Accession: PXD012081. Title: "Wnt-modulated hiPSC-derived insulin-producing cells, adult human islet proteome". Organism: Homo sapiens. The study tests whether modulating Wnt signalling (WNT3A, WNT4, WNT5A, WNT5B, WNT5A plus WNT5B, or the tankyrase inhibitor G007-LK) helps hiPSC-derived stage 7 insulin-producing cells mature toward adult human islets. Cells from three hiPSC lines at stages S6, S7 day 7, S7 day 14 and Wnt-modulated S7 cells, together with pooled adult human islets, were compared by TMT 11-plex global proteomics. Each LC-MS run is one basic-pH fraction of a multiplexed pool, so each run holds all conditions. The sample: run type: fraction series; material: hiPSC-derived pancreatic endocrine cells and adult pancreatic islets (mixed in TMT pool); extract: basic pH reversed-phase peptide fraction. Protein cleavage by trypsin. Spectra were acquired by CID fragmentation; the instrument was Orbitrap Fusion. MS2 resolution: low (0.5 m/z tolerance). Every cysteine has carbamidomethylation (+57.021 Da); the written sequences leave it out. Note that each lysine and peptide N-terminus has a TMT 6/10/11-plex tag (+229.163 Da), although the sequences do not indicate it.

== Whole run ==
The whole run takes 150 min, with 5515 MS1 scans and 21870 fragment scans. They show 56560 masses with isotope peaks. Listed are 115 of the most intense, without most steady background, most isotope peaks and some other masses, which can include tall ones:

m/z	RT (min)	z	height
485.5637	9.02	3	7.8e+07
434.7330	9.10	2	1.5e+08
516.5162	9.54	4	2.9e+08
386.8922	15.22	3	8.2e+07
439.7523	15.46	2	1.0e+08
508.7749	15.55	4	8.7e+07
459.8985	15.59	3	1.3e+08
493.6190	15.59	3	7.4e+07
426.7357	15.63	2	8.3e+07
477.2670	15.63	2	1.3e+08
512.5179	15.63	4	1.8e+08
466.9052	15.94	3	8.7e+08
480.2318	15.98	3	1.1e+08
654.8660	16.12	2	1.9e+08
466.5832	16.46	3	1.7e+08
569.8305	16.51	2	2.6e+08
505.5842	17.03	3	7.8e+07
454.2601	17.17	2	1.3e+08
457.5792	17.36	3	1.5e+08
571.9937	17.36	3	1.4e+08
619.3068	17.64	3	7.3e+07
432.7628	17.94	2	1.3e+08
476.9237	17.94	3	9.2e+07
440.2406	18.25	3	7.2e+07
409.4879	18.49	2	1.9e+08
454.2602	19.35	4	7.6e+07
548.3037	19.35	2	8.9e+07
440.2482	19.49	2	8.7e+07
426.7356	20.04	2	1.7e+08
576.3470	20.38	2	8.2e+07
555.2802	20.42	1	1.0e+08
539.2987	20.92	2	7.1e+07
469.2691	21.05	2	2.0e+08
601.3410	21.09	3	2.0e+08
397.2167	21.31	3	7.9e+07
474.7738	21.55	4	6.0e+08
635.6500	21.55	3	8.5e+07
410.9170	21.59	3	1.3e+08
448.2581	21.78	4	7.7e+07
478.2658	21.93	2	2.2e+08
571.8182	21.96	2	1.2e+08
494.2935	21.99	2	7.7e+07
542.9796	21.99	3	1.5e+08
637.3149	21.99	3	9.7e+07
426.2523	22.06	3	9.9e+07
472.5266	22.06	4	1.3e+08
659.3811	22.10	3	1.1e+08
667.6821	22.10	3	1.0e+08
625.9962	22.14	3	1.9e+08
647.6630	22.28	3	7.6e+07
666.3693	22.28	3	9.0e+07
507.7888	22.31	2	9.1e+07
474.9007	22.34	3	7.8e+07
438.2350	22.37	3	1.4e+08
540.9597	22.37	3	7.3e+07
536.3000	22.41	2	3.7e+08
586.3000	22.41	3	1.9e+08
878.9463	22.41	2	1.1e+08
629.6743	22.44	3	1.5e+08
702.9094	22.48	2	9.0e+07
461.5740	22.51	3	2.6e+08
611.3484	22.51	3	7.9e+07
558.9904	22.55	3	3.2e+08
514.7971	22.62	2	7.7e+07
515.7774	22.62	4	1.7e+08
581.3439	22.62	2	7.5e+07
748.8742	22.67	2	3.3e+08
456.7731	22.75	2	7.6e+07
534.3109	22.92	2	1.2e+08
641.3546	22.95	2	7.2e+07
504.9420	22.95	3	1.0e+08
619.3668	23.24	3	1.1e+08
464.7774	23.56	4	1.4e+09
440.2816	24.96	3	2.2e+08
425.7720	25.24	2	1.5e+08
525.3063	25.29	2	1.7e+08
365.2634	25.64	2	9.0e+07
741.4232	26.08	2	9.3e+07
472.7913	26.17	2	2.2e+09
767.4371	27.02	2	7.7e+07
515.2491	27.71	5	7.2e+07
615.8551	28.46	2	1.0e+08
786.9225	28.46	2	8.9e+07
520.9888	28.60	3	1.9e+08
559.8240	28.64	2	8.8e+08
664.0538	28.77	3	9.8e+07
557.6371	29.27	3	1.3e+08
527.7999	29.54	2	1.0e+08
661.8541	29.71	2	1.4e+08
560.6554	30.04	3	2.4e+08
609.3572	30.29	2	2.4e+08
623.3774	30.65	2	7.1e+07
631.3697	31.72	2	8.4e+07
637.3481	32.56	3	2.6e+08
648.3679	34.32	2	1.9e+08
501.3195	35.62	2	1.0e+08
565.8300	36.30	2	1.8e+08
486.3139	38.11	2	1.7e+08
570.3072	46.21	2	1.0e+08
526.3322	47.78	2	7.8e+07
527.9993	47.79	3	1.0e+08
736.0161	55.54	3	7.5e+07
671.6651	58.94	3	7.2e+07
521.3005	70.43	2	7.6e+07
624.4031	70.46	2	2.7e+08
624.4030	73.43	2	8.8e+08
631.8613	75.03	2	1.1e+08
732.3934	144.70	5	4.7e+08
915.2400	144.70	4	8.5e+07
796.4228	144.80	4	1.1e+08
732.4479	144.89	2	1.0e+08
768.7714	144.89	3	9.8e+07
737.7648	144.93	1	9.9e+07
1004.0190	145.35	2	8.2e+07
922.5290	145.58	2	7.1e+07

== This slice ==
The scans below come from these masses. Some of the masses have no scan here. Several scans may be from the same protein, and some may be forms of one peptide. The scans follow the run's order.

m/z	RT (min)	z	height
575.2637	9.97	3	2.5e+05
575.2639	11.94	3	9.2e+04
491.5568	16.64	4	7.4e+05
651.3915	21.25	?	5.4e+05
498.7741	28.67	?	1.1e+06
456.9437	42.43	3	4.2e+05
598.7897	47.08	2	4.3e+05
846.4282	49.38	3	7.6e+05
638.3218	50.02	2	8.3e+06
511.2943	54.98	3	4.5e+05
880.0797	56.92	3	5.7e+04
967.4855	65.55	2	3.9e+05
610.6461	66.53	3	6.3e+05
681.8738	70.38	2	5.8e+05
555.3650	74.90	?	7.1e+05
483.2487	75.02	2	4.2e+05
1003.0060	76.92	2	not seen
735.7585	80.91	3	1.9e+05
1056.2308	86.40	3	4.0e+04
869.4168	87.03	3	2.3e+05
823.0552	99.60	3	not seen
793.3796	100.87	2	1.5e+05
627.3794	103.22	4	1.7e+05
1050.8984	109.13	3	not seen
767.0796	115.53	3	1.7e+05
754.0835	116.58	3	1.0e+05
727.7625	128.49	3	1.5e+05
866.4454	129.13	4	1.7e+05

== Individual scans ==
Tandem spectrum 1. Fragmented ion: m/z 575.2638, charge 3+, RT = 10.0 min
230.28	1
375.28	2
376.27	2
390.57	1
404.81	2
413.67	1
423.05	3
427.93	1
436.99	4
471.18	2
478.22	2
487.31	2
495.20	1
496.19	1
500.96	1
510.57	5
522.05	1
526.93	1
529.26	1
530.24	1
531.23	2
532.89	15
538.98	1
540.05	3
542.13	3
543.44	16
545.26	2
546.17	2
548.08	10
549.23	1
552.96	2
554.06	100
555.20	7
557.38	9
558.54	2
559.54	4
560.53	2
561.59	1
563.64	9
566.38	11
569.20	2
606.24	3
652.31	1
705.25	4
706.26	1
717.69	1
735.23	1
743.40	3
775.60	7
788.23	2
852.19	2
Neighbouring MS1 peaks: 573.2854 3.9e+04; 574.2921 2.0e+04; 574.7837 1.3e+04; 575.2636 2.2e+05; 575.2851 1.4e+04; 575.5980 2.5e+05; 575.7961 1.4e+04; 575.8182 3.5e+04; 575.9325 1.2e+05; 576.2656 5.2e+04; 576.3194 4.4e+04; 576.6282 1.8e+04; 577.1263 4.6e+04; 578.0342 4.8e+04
Leading candidate: QEM[Oxidation]THM[Oxidation]VNAMDR (0.90)
Source protein: Receptor-type tyrosine-protein phosphatase kappa (PTPRK, Q15262)
Ion assignments:
ion	m/z
y6	705.25
b11^2	775.60
y6 13C	706.26

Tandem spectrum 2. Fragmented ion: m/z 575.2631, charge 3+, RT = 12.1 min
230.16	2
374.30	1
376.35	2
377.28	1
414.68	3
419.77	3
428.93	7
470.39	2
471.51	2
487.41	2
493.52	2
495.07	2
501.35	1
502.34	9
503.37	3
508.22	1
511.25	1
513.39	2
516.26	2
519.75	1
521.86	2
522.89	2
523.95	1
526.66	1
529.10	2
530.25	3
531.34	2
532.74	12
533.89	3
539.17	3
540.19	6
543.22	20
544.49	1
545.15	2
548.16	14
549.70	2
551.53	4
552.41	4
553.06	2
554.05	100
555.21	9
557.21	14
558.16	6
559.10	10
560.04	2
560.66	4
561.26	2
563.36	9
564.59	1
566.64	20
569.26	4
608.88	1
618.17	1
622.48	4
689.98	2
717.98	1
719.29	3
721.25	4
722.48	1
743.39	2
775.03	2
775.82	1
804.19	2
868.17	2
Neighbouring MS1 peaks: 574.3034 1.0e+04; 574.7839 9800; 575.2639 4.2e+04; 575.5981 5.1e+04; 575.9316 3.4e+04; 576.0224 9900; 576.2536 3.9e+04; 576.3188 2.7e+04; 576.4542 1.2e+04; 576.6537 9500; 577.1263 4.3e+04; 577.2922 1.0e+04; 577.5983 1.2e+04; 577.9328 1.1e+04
Leading candidate: QEMTHM[Oxidation]VNAM[Oxidation]DR (0.98)
Source protein: Receptor-type tyrosine-protein phosphatase kappa (PTPRK, Q15262)
Ion assignments:
ion	m/z
y6	721.25
y9^2	554.05
b2	487.41
b4	719.29
b6^2	502.34
b7-NH3^2 or b7-H2O^2	543.22

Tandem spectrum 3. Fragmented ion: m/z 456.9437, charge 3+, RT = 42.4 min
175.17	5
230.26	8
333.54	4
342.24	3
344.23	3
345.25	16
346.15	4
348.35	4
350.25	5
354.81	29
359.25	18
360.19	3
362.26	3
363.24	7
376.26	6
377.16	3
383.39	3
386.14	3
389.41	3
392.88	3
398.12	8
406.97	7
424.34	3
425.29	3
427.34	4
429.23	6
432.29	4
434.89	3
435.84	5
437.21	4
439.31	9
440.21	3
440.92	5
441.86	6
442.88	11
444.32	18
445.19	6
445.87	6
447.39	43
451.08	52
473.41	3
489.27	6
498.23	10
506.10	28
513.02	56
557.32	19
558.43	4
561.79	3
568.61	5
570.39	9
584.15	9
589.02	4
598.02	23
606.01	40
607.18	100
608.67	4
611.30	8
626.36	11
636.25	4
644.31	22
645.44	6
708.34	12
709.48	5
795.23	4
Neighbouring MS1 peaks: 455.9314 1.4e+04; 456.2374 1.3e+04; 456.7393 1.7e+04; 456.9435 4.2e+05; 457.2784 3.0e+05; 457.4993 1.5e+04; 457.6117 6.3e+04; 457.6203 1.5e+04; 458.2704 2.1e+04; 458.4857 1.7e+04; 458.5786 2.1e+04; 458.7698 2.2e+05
Leading candidate: DVLSPLRPSR (0.98)
Source protein: Kinesin-like protein KIF1A (KIF1A, Q12756)
Ion assignments:
ion	m/z
y1	175.17
y3	359.25
y6^2	363.24
y7^2	406.97
y9^2	513.02
b1	345.25
b2	444.32
b3	557.32
b4	644.31
b7^2	506.10
b9^2	598.02
y4-NH3	498.23
b4-H2O	626.36
precursor-H2O^3	451.08
y3 13C	360.19
b2 13C	445.19
b3 13C	558.43
b4 13C	645.44

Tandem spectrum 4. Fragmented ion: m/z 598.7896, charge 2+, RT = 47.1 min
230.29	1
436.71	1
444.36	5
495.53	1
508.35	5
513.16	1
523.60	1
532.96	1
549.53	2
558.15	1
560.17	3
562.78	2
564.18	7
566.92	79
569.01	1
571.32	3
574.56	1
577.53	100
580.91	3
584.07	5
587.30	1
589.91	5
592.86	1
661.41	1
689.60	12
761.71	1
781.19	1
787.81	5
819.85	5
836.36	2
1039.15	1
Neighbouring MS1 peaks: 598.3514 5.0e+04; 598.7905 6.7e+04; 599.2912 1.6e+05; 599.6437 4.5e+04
Leading candidate: WSADM[Oxidation]WR (0.90)
Source protein: N-terminal kinase-like protein (SCYL1, Q96KG9)
Ion assignments:
ion	m/z
y3	508.35
b4	689.60
precursor-H2O^2	589.91

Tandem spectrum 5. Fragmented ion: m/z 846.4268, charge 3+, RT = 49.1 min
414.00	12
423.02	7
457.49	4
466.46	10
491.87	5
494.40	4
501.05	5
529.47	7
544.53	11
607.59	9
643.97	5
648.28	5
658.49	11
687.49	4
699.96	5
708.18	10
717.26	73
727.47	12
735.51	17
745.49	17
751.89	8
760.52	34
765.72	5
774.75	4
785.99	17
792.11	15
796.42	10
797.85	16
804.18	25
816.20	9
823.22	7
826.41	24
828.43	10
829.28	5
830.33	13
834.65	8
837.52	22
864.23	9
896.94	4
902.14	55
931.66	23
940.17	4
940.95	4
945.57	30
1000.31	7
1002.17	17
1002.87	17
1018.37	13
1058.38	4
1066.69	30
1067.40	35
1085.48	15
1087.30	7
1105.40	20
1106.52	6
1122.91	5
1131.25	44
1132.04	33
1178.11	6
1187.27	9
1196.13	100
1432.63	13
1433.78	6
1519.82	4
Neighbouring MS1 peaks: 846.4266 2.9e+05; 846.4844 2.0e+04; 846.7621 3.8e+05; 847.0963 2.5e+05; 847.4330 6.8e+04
Leading candidate: SLVESVSSSPNKESNEEEQ (0.99)
Source protein: Inorganic pyrophosphatase 2, mitochondrial (PPA2, Q9H2U2)
Ion assignments:
ion	m/z
y5	648.28
y6	735.51
y7	864.23
y10	1432.63
y10^2	717.26
y11	1519.82
y11^2	760.52
y12^2	804.18
y14^2	896.94
b3	529.47
b4	658.49
b5	745.49
b7^2	466.46
b8	1018.37
b9	1105.40
b12^2	837.52
b13^2	902.14
b14^2	945.57
b15^2	1002.87
b16^2	1067.40
b17^2	1131.25
b18^2	1196.13
b5-H2O	727.47
b6-H2O	826.41
b9-H2O^2	544.53
b12-H2O^2	828.43
b18-H2O^2	1187.27
b7 or y15-H2O^2	931.66
b9 13C	1106.52
y10 13C	1433.78

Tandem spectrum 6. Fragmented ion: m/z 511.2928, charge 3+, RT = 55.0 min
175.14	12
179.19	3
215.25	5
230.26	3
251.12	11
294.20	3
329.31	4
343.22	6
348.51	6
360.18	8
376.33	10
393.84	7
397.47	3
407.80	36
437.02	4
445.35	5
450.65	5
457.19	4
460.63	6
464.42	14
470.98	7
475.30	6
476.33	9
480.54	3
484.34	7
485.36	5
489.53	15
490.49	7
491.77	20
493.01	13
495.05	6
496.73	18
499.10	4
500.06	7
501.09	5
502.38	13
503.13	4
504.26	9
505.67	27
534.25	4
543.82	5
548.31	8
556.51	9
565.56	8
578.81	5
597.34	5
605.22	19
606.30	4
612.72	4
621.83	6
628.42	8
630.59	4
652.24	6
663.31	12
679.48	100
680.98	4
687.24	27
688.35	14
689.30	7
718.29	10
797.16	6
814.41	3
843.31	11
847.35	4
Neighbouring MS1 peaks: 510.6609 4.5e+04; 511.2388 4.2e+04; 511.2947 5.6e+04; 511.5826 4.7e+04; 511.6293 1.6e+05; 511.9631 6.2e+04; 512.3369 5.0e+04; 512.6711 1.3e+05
Leading candidate: RDLAEITTLDR (0.99)
Source protein: Endoplasmic reticulum resident protein 44 (ERP44, Q9BS26)
Ion assignments:
ion	m/z
y1	175.14
y4	504.26
y5	605.22
y6	718.29
y7	847.35
b2^2	251.12
b5	814.41
b5^2	407.80
b6^2	464.42
b8^2	565.56
b9^2	621.83
b10^2	679.48
b3-NH3	597.34
b8-H2O^2	556.51
y5 13C	606.30

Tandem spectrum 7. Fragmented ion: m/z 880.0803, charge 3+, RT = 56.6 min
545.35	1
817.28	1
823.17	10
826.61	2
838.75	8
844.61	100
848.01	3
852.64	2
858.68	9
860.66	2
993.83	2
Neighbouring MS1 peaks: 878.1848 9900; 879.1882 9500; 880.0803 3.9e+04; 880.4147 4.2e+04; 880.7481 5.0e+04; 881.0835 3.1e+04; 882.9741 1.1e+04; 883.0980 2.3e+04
Leading candidate: NSCIVCNM[Dioxidation]GHSNTEIDVASLR (0.30)
Source protein: Adenosylhomocysteinase 3 (AHCYL2, Q96HN2), if the peptide is right
Ion assignments:
ion	m/z
y5	545.35
y15^2	838.75

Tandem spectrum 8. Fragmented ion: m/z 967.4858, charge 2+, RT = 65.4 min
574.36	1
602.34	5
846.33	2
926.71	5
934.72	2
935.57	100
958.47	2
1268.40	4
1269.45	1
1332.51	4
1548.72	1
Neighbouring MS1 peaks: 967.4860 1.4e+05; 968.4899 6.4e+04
Leading candidate: GVSEPLM[Oxidation]ENGSGAWVR (0.60)
Source protein: Lysosomal alpha-mannosidase (MAN2B1, O00754), if the peptide is right
Ion assignments:
ion	m/z
y12	1332.51
y14	1548.72
b4	602.34
y9-NH3	958.47

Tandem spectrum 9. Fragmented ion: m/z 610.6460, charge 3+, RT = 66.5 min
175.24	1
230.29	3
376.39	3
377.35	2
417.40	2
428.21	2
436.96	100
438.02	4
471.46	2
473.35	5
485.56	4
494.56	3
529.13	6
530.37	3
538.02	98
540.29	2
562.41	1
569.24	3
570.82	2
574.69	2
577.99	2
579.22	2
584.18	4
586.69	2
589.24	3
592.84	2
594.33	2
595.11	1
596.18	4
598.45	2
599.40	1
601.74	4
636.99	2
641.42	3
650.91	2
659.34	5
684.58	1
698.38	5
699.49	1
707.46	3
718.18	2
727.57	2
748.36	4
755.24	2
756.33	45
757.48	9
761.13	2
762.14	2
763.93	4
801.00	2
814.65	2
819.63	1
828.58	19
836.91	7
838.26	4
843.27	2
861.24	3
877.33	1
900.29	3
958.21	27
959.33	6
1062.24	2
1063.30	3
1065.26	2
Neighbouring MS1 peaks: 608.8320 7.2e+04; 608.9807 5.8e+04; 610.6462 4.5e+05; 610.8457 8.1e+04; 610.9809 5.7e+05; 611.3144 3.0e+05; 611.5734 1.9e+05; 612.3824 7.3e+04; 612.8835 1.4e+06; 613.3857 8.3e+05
Leading candidate: FYTDSN[Deamidated]GREILER (0.99)
Source protein: Lysosomal alpha-mannosidase (MAN2B1, O00754)
Ion assignments:
ion	m/z
y3	417.40
y5	659.34
y7^2	436.96
y9^2	538.02
y12^2	727.57
b2	540.29
b4	756.33
b6	958.21
b9^2	650.91
b10^2	707.46
b11^2	763.93
b12^2	828.58
b4 13C	757.48
b6 13C	959.33

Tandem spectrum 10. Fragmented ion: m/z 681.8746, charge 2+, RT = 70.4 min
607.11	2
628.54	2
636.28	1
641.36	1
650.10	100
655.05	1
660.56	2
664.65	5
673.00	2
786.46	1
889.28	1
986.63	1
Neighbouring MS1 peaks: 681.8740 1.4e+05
Leading candidate: M[Oxidation]AEQLAWLR (0.90)
Source protein: Transcription factor IIIB 50 kDa subunit (BRF2, Q9HAW0)
Ion assignments:
ion	m/z
precursor-H2O^2	673.00

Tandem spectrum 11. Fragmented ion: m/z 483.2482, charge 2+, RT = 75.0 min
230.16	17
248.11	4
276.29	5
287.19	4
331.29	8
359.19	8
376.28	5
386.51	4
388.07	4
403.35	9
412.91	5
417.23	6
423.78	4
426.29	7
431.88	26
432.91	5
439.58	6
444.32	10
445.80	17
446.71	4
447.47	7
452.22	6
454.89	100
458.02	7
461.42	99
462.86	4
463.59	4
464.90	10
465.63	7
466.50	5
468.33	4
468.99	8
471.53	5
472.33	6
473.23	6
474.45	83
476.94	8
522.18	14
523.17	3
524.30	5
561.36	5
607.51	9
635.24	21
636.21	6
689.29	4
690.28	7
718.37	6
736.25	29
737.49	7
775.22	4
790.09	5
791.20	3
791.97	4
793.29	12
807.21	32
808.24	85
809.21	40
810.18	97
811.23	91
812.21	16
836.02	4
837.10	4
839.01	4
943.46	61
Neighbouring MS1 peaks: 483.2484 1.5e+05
Leading candidate: no reliable match

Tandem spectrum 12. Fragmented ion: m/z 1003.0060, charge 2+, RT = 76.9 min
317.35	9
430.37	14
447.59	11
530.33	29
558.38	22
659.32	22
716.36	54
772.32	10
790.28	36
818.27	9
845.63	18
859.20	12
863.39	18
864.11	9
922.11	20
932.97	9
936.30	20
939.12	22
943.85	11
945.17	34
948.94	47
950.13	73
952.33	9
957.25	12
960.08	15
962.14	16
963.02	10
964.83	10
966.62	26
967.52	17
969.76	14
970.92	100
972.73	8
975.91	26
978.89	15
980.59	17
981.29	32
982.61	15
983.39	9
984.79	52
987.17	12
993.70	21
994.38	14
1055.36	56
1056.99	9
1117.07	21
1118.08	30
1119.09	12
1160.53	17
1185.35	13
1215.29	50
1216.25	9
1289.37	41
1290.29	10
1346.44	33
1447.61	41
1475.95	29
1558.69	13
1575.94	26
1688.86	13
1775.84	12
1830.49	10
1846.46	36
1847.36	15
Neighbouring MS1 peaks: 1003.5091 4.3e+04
Leading candidate: SIQTMCPIEGEGNIAR (0.99)
Source protein: Aminoacyl tRNA synthase complex-interacting multifunctional protein 2 (AIMP2, Q13155)
Ion assignments:
ion	m/z
y7	716.36
y10	1055.36
y11	1215.29
y12	1346.44
y13	1447.61
y15	1688.86
b1	317.35
b2	430.37
b3	558.38
b5	790.28
b6	950.13
b8	1160.53
b9	1289.37
y14-NH3	1558.69
b5-H2O	772.32
y5 or a3	530.33
y6 or b4	659.32
y11 13C	1216.25
b9 13C	1290.29

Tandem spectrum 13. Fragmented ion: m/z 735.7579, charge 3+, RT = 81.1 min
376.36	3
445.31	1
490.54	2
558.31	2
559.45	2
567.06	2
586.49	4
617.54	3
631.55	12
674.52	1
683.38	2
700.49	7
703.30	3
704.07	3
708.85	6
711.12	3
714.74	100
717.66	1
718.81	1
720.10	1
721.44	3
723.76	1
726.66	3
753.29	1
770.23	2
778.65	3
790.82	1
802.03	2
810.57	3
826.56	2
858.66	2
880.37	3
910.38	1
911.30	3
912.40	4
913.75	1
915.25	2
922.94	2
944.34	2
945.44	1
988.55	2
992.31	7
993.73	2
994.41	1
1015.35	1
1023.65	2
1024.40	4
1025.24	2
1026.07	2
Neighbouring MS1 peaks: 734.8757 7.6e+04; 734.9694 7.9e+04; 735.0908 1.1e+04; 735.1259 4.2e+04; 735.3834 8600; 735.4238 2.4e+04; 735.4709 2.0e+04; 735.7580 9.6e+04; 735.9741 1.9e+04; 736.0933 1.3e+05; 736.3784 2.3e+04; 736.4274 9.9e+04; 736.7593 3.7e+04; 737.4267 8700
Leading candidate: MEIATKEPM[Oxidation]NPIK (0.99)
Source protein: Inorganic pyrophosphatase 2, mitochondrial (PPA2, Q9H2U2)
Ion assignments:
ion	m/z
y1	376.36
y3	586.49
y4	700.49
b7^2	631.55
b10^2	810.57

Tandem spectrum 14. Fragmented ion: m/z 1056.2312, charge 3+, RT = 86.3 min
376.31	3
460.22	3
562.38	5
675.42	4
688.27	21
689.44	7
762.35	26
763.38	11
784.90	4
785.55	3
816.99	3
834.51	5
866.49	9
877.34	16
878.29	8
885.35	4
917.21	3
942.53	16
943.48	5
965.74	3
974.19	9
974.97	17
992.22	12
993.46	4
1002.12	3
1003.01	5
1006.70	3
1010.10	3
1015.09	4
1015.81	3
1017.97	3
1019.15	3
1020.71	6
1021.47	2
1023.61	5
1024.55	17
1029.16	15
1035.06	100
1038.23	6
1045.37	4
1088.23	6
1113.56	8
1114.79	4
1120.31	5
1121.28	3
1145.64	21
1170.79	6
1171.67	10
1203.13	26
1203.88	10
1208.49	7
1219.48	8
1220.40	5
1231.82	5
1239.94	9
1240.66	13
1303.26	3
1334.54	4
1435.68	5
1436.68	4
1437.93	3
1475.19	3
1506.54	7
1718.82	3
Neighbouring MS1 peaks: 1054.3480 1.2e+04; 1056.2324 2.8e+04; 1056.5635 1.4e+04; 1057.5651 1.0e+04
Leading candidate: TEIDKPSQM[Oxidation]QVTDVQDN[Deamidated]SISVK (0.90); else TEIDKP[Oxidation]SQMQVTDVQDN[Deamidated]SISVK (0.10)
Source protein: Fibronectin (FN1, P02751)
Ion assignments for the first candidate:
ion	m/z
y4	675.42
y5	762.35
y6	877.34
y7	992.22
y8	1120.31
y9	1219.48
y10	1334.54
y11	1435.68
y18^2	1239.94
b2	460.22
b4	688.27
b5	1045.37
b10^2	816.99
b11^2	866.49
b13^2	974.97
b16^2	1145.64
b17^2	1203.13
b4 13C	689.44
y5 13C	763.38
y6 13C	878.29
y8 13C	1121.28
y9 13C	1220.40
y11 13C	1436.68

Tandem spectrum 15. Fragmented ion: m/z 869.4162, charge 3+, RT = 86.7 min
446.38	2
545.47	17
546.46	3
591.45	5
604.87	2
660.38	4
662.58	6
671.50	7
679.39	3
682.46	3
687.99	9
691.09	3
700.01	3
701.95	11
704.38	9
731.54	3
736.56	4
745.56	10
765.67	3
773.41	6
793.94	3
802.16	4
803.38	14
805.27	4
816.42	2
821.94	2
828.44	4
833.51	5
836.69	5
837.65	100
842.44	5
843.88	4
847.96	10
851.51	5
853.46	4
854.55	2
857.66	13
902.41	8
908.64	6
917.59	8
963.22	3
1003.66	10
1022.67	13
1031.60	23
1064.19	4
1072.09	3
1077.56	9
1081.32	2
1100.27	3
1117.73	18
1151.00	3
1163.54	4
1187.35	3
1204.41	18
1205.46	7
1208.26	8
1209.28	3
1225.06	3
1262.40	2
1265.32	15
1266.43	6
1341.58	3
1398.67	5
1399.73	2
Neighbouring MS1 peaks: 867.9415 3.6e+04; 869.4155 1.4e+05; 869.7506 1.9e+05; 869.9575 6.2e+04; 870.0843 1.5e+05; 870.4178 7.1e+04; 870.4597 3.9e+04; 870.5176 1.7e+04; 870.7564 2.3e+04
Leading candidate: NSCIVCNMGHSNTEIDVASLR (0.99)
Source protein: Adenosylhomocysteinase 3 (AHCYL2, Q96HN2)
Ion assignments:
ion	m/z
y4	446.38
y5	545.47
y6	660.38
y7	773.41
y9	1003.66
y10	1117.73
y11	1204.41
y12	1341.58
y12^2	671.50
y13	1398.67
y13^2	700.01
b4	704.38
b5	803.38
b7	1077.56
b9	1265.32
b10^2	701.95
b11^2	745.56
b14^2	917.59
b16^2	1031.60
b16-H2O^2	1022.67
y8 or y16^2	902.41
y5 13C	546.46
y11 13C	1205.46
b9 13C	1266.43
y13 13C	1399.73

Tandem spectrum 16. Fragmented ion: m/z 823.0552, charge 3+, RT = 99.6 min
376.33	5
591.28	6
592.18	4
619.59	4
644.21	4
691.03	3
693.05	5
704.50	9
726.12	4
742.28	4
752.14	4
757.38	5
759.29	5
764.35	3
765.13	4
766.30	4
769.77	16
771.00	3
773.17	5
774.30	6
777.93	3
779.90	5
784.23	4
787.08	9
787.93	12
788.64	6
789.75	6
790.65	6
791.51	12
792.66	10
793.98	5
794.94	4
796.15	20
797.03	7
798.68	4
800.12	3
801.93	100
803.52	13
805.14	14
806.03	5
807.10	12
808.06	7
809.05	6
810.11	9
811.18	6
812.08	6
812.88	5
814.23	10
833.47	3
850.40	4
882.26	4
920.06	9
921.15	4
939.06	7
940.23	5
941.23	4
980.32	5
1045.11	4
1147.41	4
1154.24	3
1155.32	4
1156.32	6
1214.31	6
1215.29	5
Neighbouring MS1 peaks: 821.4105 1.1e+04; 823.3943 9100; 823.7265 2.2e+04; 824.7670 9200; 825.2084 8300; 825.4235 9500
Leading candidate: EADVM[Oxidation]EYAVNCHVITWER (0.99)
Source protein: Phosphatidylserine synthase 1 (PTDSS1, P48651)
Ion assignments:
ion	m/z
y4	591.28
y5	704.50
y6	803.52
y11^2	693.05
b5	791.51
b14^2	939.06

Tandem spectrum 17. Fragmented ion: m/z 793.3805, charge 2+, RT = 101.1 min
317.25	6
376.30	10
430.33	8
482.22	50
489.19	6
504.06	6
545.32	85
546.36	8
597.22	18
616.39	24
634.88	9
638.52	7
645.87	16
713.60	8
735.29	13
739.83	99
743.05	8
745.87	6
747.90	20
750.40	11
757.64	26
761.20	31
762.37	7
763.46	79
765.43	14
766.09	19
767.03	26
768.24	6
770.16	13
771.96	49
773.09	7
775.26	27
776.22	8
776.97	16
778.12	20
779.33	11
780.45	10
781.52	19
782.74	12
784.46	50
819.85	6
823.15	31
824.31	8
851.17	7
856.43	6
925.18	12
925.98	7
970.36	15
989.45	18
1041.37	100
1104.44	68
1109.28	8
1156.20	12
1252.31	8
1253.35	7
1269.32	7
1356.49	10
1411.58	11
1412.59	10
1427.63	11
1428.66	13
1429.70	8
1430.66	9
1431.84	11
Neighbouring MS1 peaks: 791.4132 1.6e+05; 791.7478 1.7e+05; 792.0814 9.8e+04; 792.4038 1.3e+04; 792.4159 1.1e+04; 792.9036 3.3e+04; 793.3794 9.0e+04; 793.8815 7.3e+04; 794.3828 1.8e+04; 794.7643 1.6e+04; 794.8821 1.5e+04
Leading candidate: SLDAFPEDFCR (0.99)
Source protein: N-terminal kinase-like protein (SCYL1, Q96KG9)
Ion assignments:
ion	m/z
y3	482.22
y4	597.22
y6	823.15
y7	970.36
y8	1041.37
b1	317.25
b2	430.33
b3	545.32
b4	616.39
b5	763.46
b7	989.45
b8	1104.44
b10	1411.58
precursor-H2O^2	784.46
b3 13C	546.36
y6 13C	824.31
b10 13C	1412.59

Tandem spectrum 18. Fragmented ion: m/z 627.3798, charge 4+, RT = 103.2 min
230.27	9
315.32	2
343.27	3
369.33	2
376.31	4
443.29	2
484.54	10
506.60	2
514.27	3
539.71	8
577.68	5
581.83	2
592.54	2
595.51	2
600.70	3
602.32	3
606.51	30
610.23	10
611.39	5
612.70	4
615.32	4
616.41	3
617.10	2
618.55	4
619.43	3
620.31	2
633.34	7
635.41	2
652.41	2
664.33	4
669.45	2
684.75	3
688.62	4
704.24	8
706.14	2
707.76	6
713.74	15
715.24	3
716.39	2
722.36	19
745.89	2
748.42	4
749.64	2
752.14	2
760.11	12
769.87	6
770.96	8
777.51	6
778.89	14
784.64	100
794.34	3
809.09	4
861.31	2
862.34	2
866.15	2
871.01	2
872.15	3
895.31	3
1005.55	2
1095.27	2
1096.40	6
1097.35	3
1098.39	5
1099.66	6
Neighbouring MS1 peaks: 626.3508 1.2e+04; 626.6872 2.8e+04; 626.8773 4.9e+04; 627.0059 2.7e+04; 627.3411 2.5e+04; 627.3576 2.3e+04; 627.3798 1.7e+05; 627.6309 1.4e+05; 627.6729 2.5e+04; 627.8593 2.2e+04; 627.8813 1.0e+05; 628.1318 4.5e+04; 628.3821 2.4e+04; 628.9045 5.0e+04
Leading candidate: ITGYIIKYEKPGSPPR (0.95)
Source protein: Fibronectin (FN1, P02751)
Ion assignments:
ion	m/z
y6	610.23
y7^2	484.54
y10^2	809.09
y15^3	722.36
b1	343.27
b4	664.33
b5	777.51
b9^2	770.96
b13^3	713.74
y10^3 or y8-H2O^2	539.71
y6 13C	611.39

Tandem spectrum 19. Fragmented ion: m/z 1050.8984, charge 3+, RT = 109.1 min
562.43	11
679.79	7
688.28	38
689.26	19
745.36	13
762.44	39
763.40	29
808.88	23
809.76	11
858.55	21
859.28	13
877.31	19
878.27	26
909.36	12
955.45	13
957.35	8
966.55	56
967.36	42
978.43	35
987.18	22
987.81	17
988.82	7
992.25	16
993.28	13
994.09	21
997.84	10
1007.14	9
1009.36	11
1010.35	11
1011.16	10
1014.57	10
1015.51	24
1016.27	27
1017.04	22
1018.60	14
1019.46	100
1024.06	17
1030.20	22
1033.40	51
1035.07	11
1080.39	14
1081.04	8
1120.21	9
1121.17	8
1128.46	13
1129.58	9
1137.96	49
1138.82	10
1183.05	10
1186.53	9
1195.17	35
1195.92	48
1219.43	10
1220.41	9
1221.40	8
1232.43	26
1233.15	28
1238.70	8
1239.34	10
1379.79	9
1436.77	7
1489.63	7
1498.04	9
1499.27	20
Against scan 14, this peptide measures about 16.00 Da lighter. Recurring here: that scan's b4, y5, y6 and y9. Shifted by that mass, divided by the ion's charge: scan 14's b10^2 to 808.88, b11^2 to 858.55, b13^2 to 966.55, b16^2 to 1137.96, b17^2 to 1195.17.
Leading candidate: TEIDKPSQMQVTDVQDN[Deamidated]SISVK (0.98)
Source protein: Fibronectin (FN1, P02751)
Ion assignments:
ion	m/z
y3	562.43
y5	762.44
y6	877.31
y9	1219.43
y18^2	1232.43
b4	688.28
b8^2	679.79
b10^2	808.88
b11^2	858.55
b12^2	909.36
b13^2	966.55
b14^2	1016.27
b15^2	1080.39
b16^2	1137.96
b17^2	1195.17
b18^2	1238.70
b13-H2O^2	957.35
b14-H2O^2	1007.14
y5-NH3 or b9^2	745.36
b4 13C	689.26
y9 13C	1220.41

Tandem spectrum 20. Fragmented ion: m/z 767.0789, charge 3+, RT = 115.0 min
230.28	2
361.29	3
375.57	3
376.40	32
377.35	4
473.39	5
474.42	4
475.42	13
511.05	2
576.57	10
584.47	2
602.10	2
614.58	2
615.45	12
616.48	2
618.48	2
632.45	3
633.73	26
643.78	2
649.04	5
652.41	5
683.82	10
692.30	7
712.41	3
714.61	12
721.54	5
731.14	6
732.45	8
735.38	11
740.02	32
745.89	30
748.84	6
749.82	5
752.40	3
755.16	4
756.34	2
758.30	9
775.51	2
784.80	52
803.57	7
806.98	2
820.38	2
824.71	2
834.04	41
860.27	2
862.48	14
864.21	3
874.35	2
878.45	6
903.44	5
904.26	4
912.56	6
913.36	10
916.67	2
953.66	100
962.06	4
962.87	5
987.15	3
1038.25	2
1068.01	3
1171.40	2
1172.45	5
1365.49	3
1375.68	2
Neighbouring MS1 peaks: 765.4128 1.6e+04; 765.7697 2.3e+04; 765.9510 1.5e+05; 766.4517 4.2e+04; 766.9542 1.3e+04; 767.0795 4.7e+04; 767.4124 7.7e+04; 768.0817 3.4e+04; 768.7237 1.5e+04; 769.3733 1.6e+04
Leading candidate: YVASEVCEESIAVGTVK (0.99)
Source protein: DNA (cytosine-5)-methyltransferase 3B (DNMT3B, Q9UBC3)
Ion assignments:
ion	m/z
y1	376.40
y2	475.42
y3	576.57
y4	633.73
y5	732.45
y6	803.57
y7	916.67
b6	878.45
b8^2	584.47
b9^2	649.04
b12^2	784.80
b13^2	834.04
b14^2	862.48
b15^2	913.36
y4-H2O	615.45
y5-H2O	714.61
b4-H2O	632.45
b11-H2O^2	740.02
b16-H2O^2	953.66
y1 13C	377.35
y4-H2O 13C	616.48

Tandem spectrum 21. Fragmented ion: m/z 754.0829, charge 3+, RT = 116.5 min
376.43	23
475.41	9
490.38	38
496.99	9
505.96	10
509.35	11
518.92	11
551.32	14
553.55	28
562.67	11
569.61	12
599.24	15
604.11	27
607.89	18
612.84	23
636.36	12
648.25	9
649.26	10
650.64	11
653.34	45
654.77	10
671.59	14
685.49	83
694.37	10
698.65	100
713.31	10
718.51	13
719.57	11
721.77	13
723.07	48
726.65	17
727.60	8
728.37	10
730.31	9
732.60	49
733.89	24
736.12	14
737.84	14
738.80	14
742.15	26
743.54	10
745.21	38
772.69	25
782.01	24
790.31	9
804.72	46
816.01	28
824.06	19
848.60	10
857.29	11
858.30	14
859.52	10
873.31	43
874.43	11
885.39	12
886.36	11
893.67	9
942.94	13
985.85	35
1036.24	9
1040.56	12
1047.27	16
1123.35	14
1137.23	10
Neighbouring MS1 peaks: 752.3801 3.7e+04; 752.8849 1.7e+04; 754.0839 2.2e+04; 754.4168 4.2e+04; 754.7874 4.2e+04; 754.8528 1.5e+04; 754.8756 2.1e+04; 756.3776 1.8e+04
Leading candidate: QAGIVPNTITYGYYNK (0.99)
Source protein: DENN domain-containing protein 4B (DENND4B, O75064)
Ion assignments:
ion	m/z
y2	490.38
y3	653.34
y5	873.31
y6^2	518.92
y11^2	782.01
b4	599.24
b8^2	505.96
b10^2	612.84
b11^2	694.37
b12^2	723.07
b13^2	804.72
b11-H2O^2	685.49
b15^2 or y15-H2O^2	942.94
y5 13C	874.43

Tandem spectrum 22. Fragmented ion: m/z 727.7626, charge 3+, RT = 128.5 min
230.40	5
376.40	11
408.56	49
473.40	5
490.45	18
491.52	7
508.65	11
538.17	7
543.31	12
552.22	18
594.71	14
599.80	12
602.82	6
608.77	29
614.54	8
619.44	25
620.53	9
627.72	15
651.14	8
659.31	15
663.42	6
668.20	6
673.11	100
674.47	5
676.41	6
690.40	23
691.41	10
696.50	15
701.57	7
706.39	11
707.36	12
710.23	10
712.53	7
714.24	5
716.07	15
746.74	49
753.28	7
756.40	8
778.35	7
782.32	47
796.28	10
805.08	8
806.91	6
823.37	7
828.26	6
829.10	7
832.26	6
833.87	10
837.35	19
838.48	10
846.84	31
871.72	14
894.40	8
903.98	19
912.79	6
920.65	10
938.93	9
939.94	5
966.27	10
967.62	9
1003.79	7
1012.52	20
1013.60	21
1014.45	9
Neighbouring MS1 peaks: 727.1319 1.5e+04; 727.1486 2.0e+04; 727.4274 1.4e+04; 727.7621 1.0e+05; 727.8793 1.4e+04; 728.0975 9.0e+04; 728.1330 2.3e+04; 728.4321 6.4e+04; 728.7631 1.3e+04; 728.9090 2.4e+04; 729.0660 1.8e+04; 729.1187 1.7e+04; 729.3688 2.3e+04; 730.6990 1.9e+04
Leading candidate: LKDISSLEFAENK (0.99)
Source protein: Unconventional myosin-IXa (MYO9A, B2RTY4)
Ion assignments:
ion	m/z
y1	376.40
y2	490.45
y3	619.44
y4	690.40
y9^2	627.72
b3^2	408.56
b5^2	508.65
b6^2	552.22
b7^2	608.77
b8^2	673.11
b9^2	746.74
b10^2	782.32
b11^2	846.84
b12^2	903.98
y2-NH3	473.40
y2 13C	491.52
y3 13C	620.53
y4 13C	691.41

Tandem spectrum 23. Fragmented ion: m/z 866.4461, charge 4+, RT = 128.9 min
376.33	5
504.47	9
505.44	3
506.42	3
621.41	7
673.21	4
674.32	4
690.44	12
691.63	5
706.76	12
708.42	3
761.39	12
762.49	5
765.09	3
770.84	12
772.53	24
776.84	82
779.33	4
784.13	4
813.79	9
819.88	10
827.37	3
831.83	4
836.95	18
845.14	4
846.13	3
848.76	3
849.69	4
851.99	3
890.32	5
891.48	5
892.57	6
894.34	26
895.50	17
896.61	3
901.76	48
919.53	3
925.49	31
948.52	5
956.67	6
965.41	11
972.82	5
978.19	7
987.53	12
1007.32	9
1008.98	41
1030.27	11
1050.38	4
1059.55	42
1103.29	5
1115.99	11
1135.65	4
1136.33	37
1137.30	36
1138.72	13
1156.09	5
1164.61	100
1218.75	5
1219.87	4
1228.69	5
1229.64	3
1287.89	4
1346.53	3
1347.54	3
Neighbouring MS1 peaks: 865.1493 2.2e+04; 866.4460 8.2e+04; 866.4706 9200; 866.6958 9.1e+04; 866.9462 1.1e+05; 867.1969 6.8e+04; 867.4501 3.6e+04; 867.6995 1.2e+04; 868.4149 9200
Leading candidate: YIDSADLEPITSQEEPVRYHEAWQK (0.99)
Source protein: CTP synthase 1 (CTPS1, P17812)
Ion assignments:
ion	m/z
y1	376.33
y3	690.44
y4	761.39
y5	890.32
y13^2	965.41
y14^2	1008.98
y16^2	1115.99
y17^3	776.84
y18^2	1228.69
b3	621.41
b4	708.42
b5	779.33
b6	894.34
b7	1007.32
b8	1136.33
b13^2	831.83
b19^2	1218.75
b21^3	901.76
b22^3	925.49
y2 or b7^2	504.47
y3 13C	691.63
y4 13C	762.49
b6 13C	895.50

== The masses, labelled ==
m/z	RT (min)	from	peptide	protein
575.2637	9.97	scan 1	QEM[Oxidation]THM[Oxidation]VNAMDR	PTPRK
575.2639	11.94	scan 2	QEMTHM[Oxidation]VNAM[Oxidation]DR	PTPRK
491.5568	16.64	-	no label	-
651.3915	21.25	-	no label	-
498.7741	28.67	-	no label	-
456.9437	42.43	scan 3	DVLSPLRPSR	KIF1A
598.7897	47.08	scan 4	WSADM[Oxidation]WR	SCYL1
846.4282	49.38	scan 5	SLVESVSSSPNKESNEEEQ	PPA2
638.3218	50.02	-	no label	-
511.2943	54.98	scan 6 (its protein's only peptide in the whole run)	RDLAEITTLDR	ERP44 (rests on one peptide)
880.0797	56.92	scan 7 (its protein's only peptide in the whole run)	NSCIVCNM[Dioxidation]GHSNTEIDVASLR (only a guess)	AHCYL2, if the peptide is right (rests on one peptide)
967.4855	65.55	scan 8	GVSEPLM[Oxidation]ENGSGAWVR (uncertain)	MAN2B1, if the peptide is right
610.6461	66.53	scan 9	FYTDSN[Deamidated]GREILER	MAN2B1
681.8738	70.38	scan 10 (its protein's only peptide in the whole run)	M[Oxidation]AEQLAWLR	BRF2 (rests on one peptide)
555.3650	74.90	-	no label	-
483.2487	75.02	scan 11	no label	-
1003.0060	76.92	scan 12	SIQTMCPIEGEGNIAR	AIMP2
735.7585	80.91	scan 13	MEIATKEPM[Oxidation]NPIK	PPA2
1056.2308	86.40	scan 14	TEIDKPSQM[Oxidation]QVTDVQDN[Deamidated]SISVK (site uncertain)	FN1
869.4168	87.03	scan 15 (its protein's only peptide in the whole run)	NSCIVCNMGHSNTEIDVASLR	AHCYL2 (rests on one peptide)
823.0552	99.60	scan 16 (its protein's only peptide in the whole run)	EADVM[Oxidation]EYAVNCHVITWER	PTDSS1 (rests on one peptide)
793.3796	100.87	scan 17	SLDAFPEDFCR	SCYL1
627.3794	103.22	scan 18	ITGYIIKYEKPGSPPR	FN1
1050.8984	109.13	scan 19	TEIDKPSQMQVTDVQDN[Deamidated]SISVK	FN1
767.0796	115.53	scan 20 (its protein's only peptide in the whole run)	YVASEVCEESIAVGTVK	DNMT3B (rests on one peptide)
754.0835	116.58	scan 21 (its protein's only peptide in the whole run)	QAGIVPNTITYGYYNK	DENND4B (rests on one peptide)
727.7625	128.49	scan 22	LKDISSLEFAENK	MYO9A
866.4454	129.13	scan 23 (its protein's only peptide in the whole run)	YIDSADLEPITSQEEPVRYHEAWQK	CTPS1 (rests on one peptide)

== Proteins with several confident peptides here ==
- Scans 4 and 17: 2 peptides of N-terminal kinase-like protein (SCYL1, Q96KG9). These scans cover residues 201-207 and 300-310 of its 808 residues.
- Scans 5 and 13: 2 peptides of Inorganic pyrophosphatase 2, mitochondrial (PPA2, Q9H2U2). These scans cover residues 106-118 and 309-327 of its 334 residues.
- Scans 14, 18 and 19: 2 peptides of Fibronectin (FN1, P02751). These scans cover residues 1631-1652 and 2021-2036 of its 2477 residues.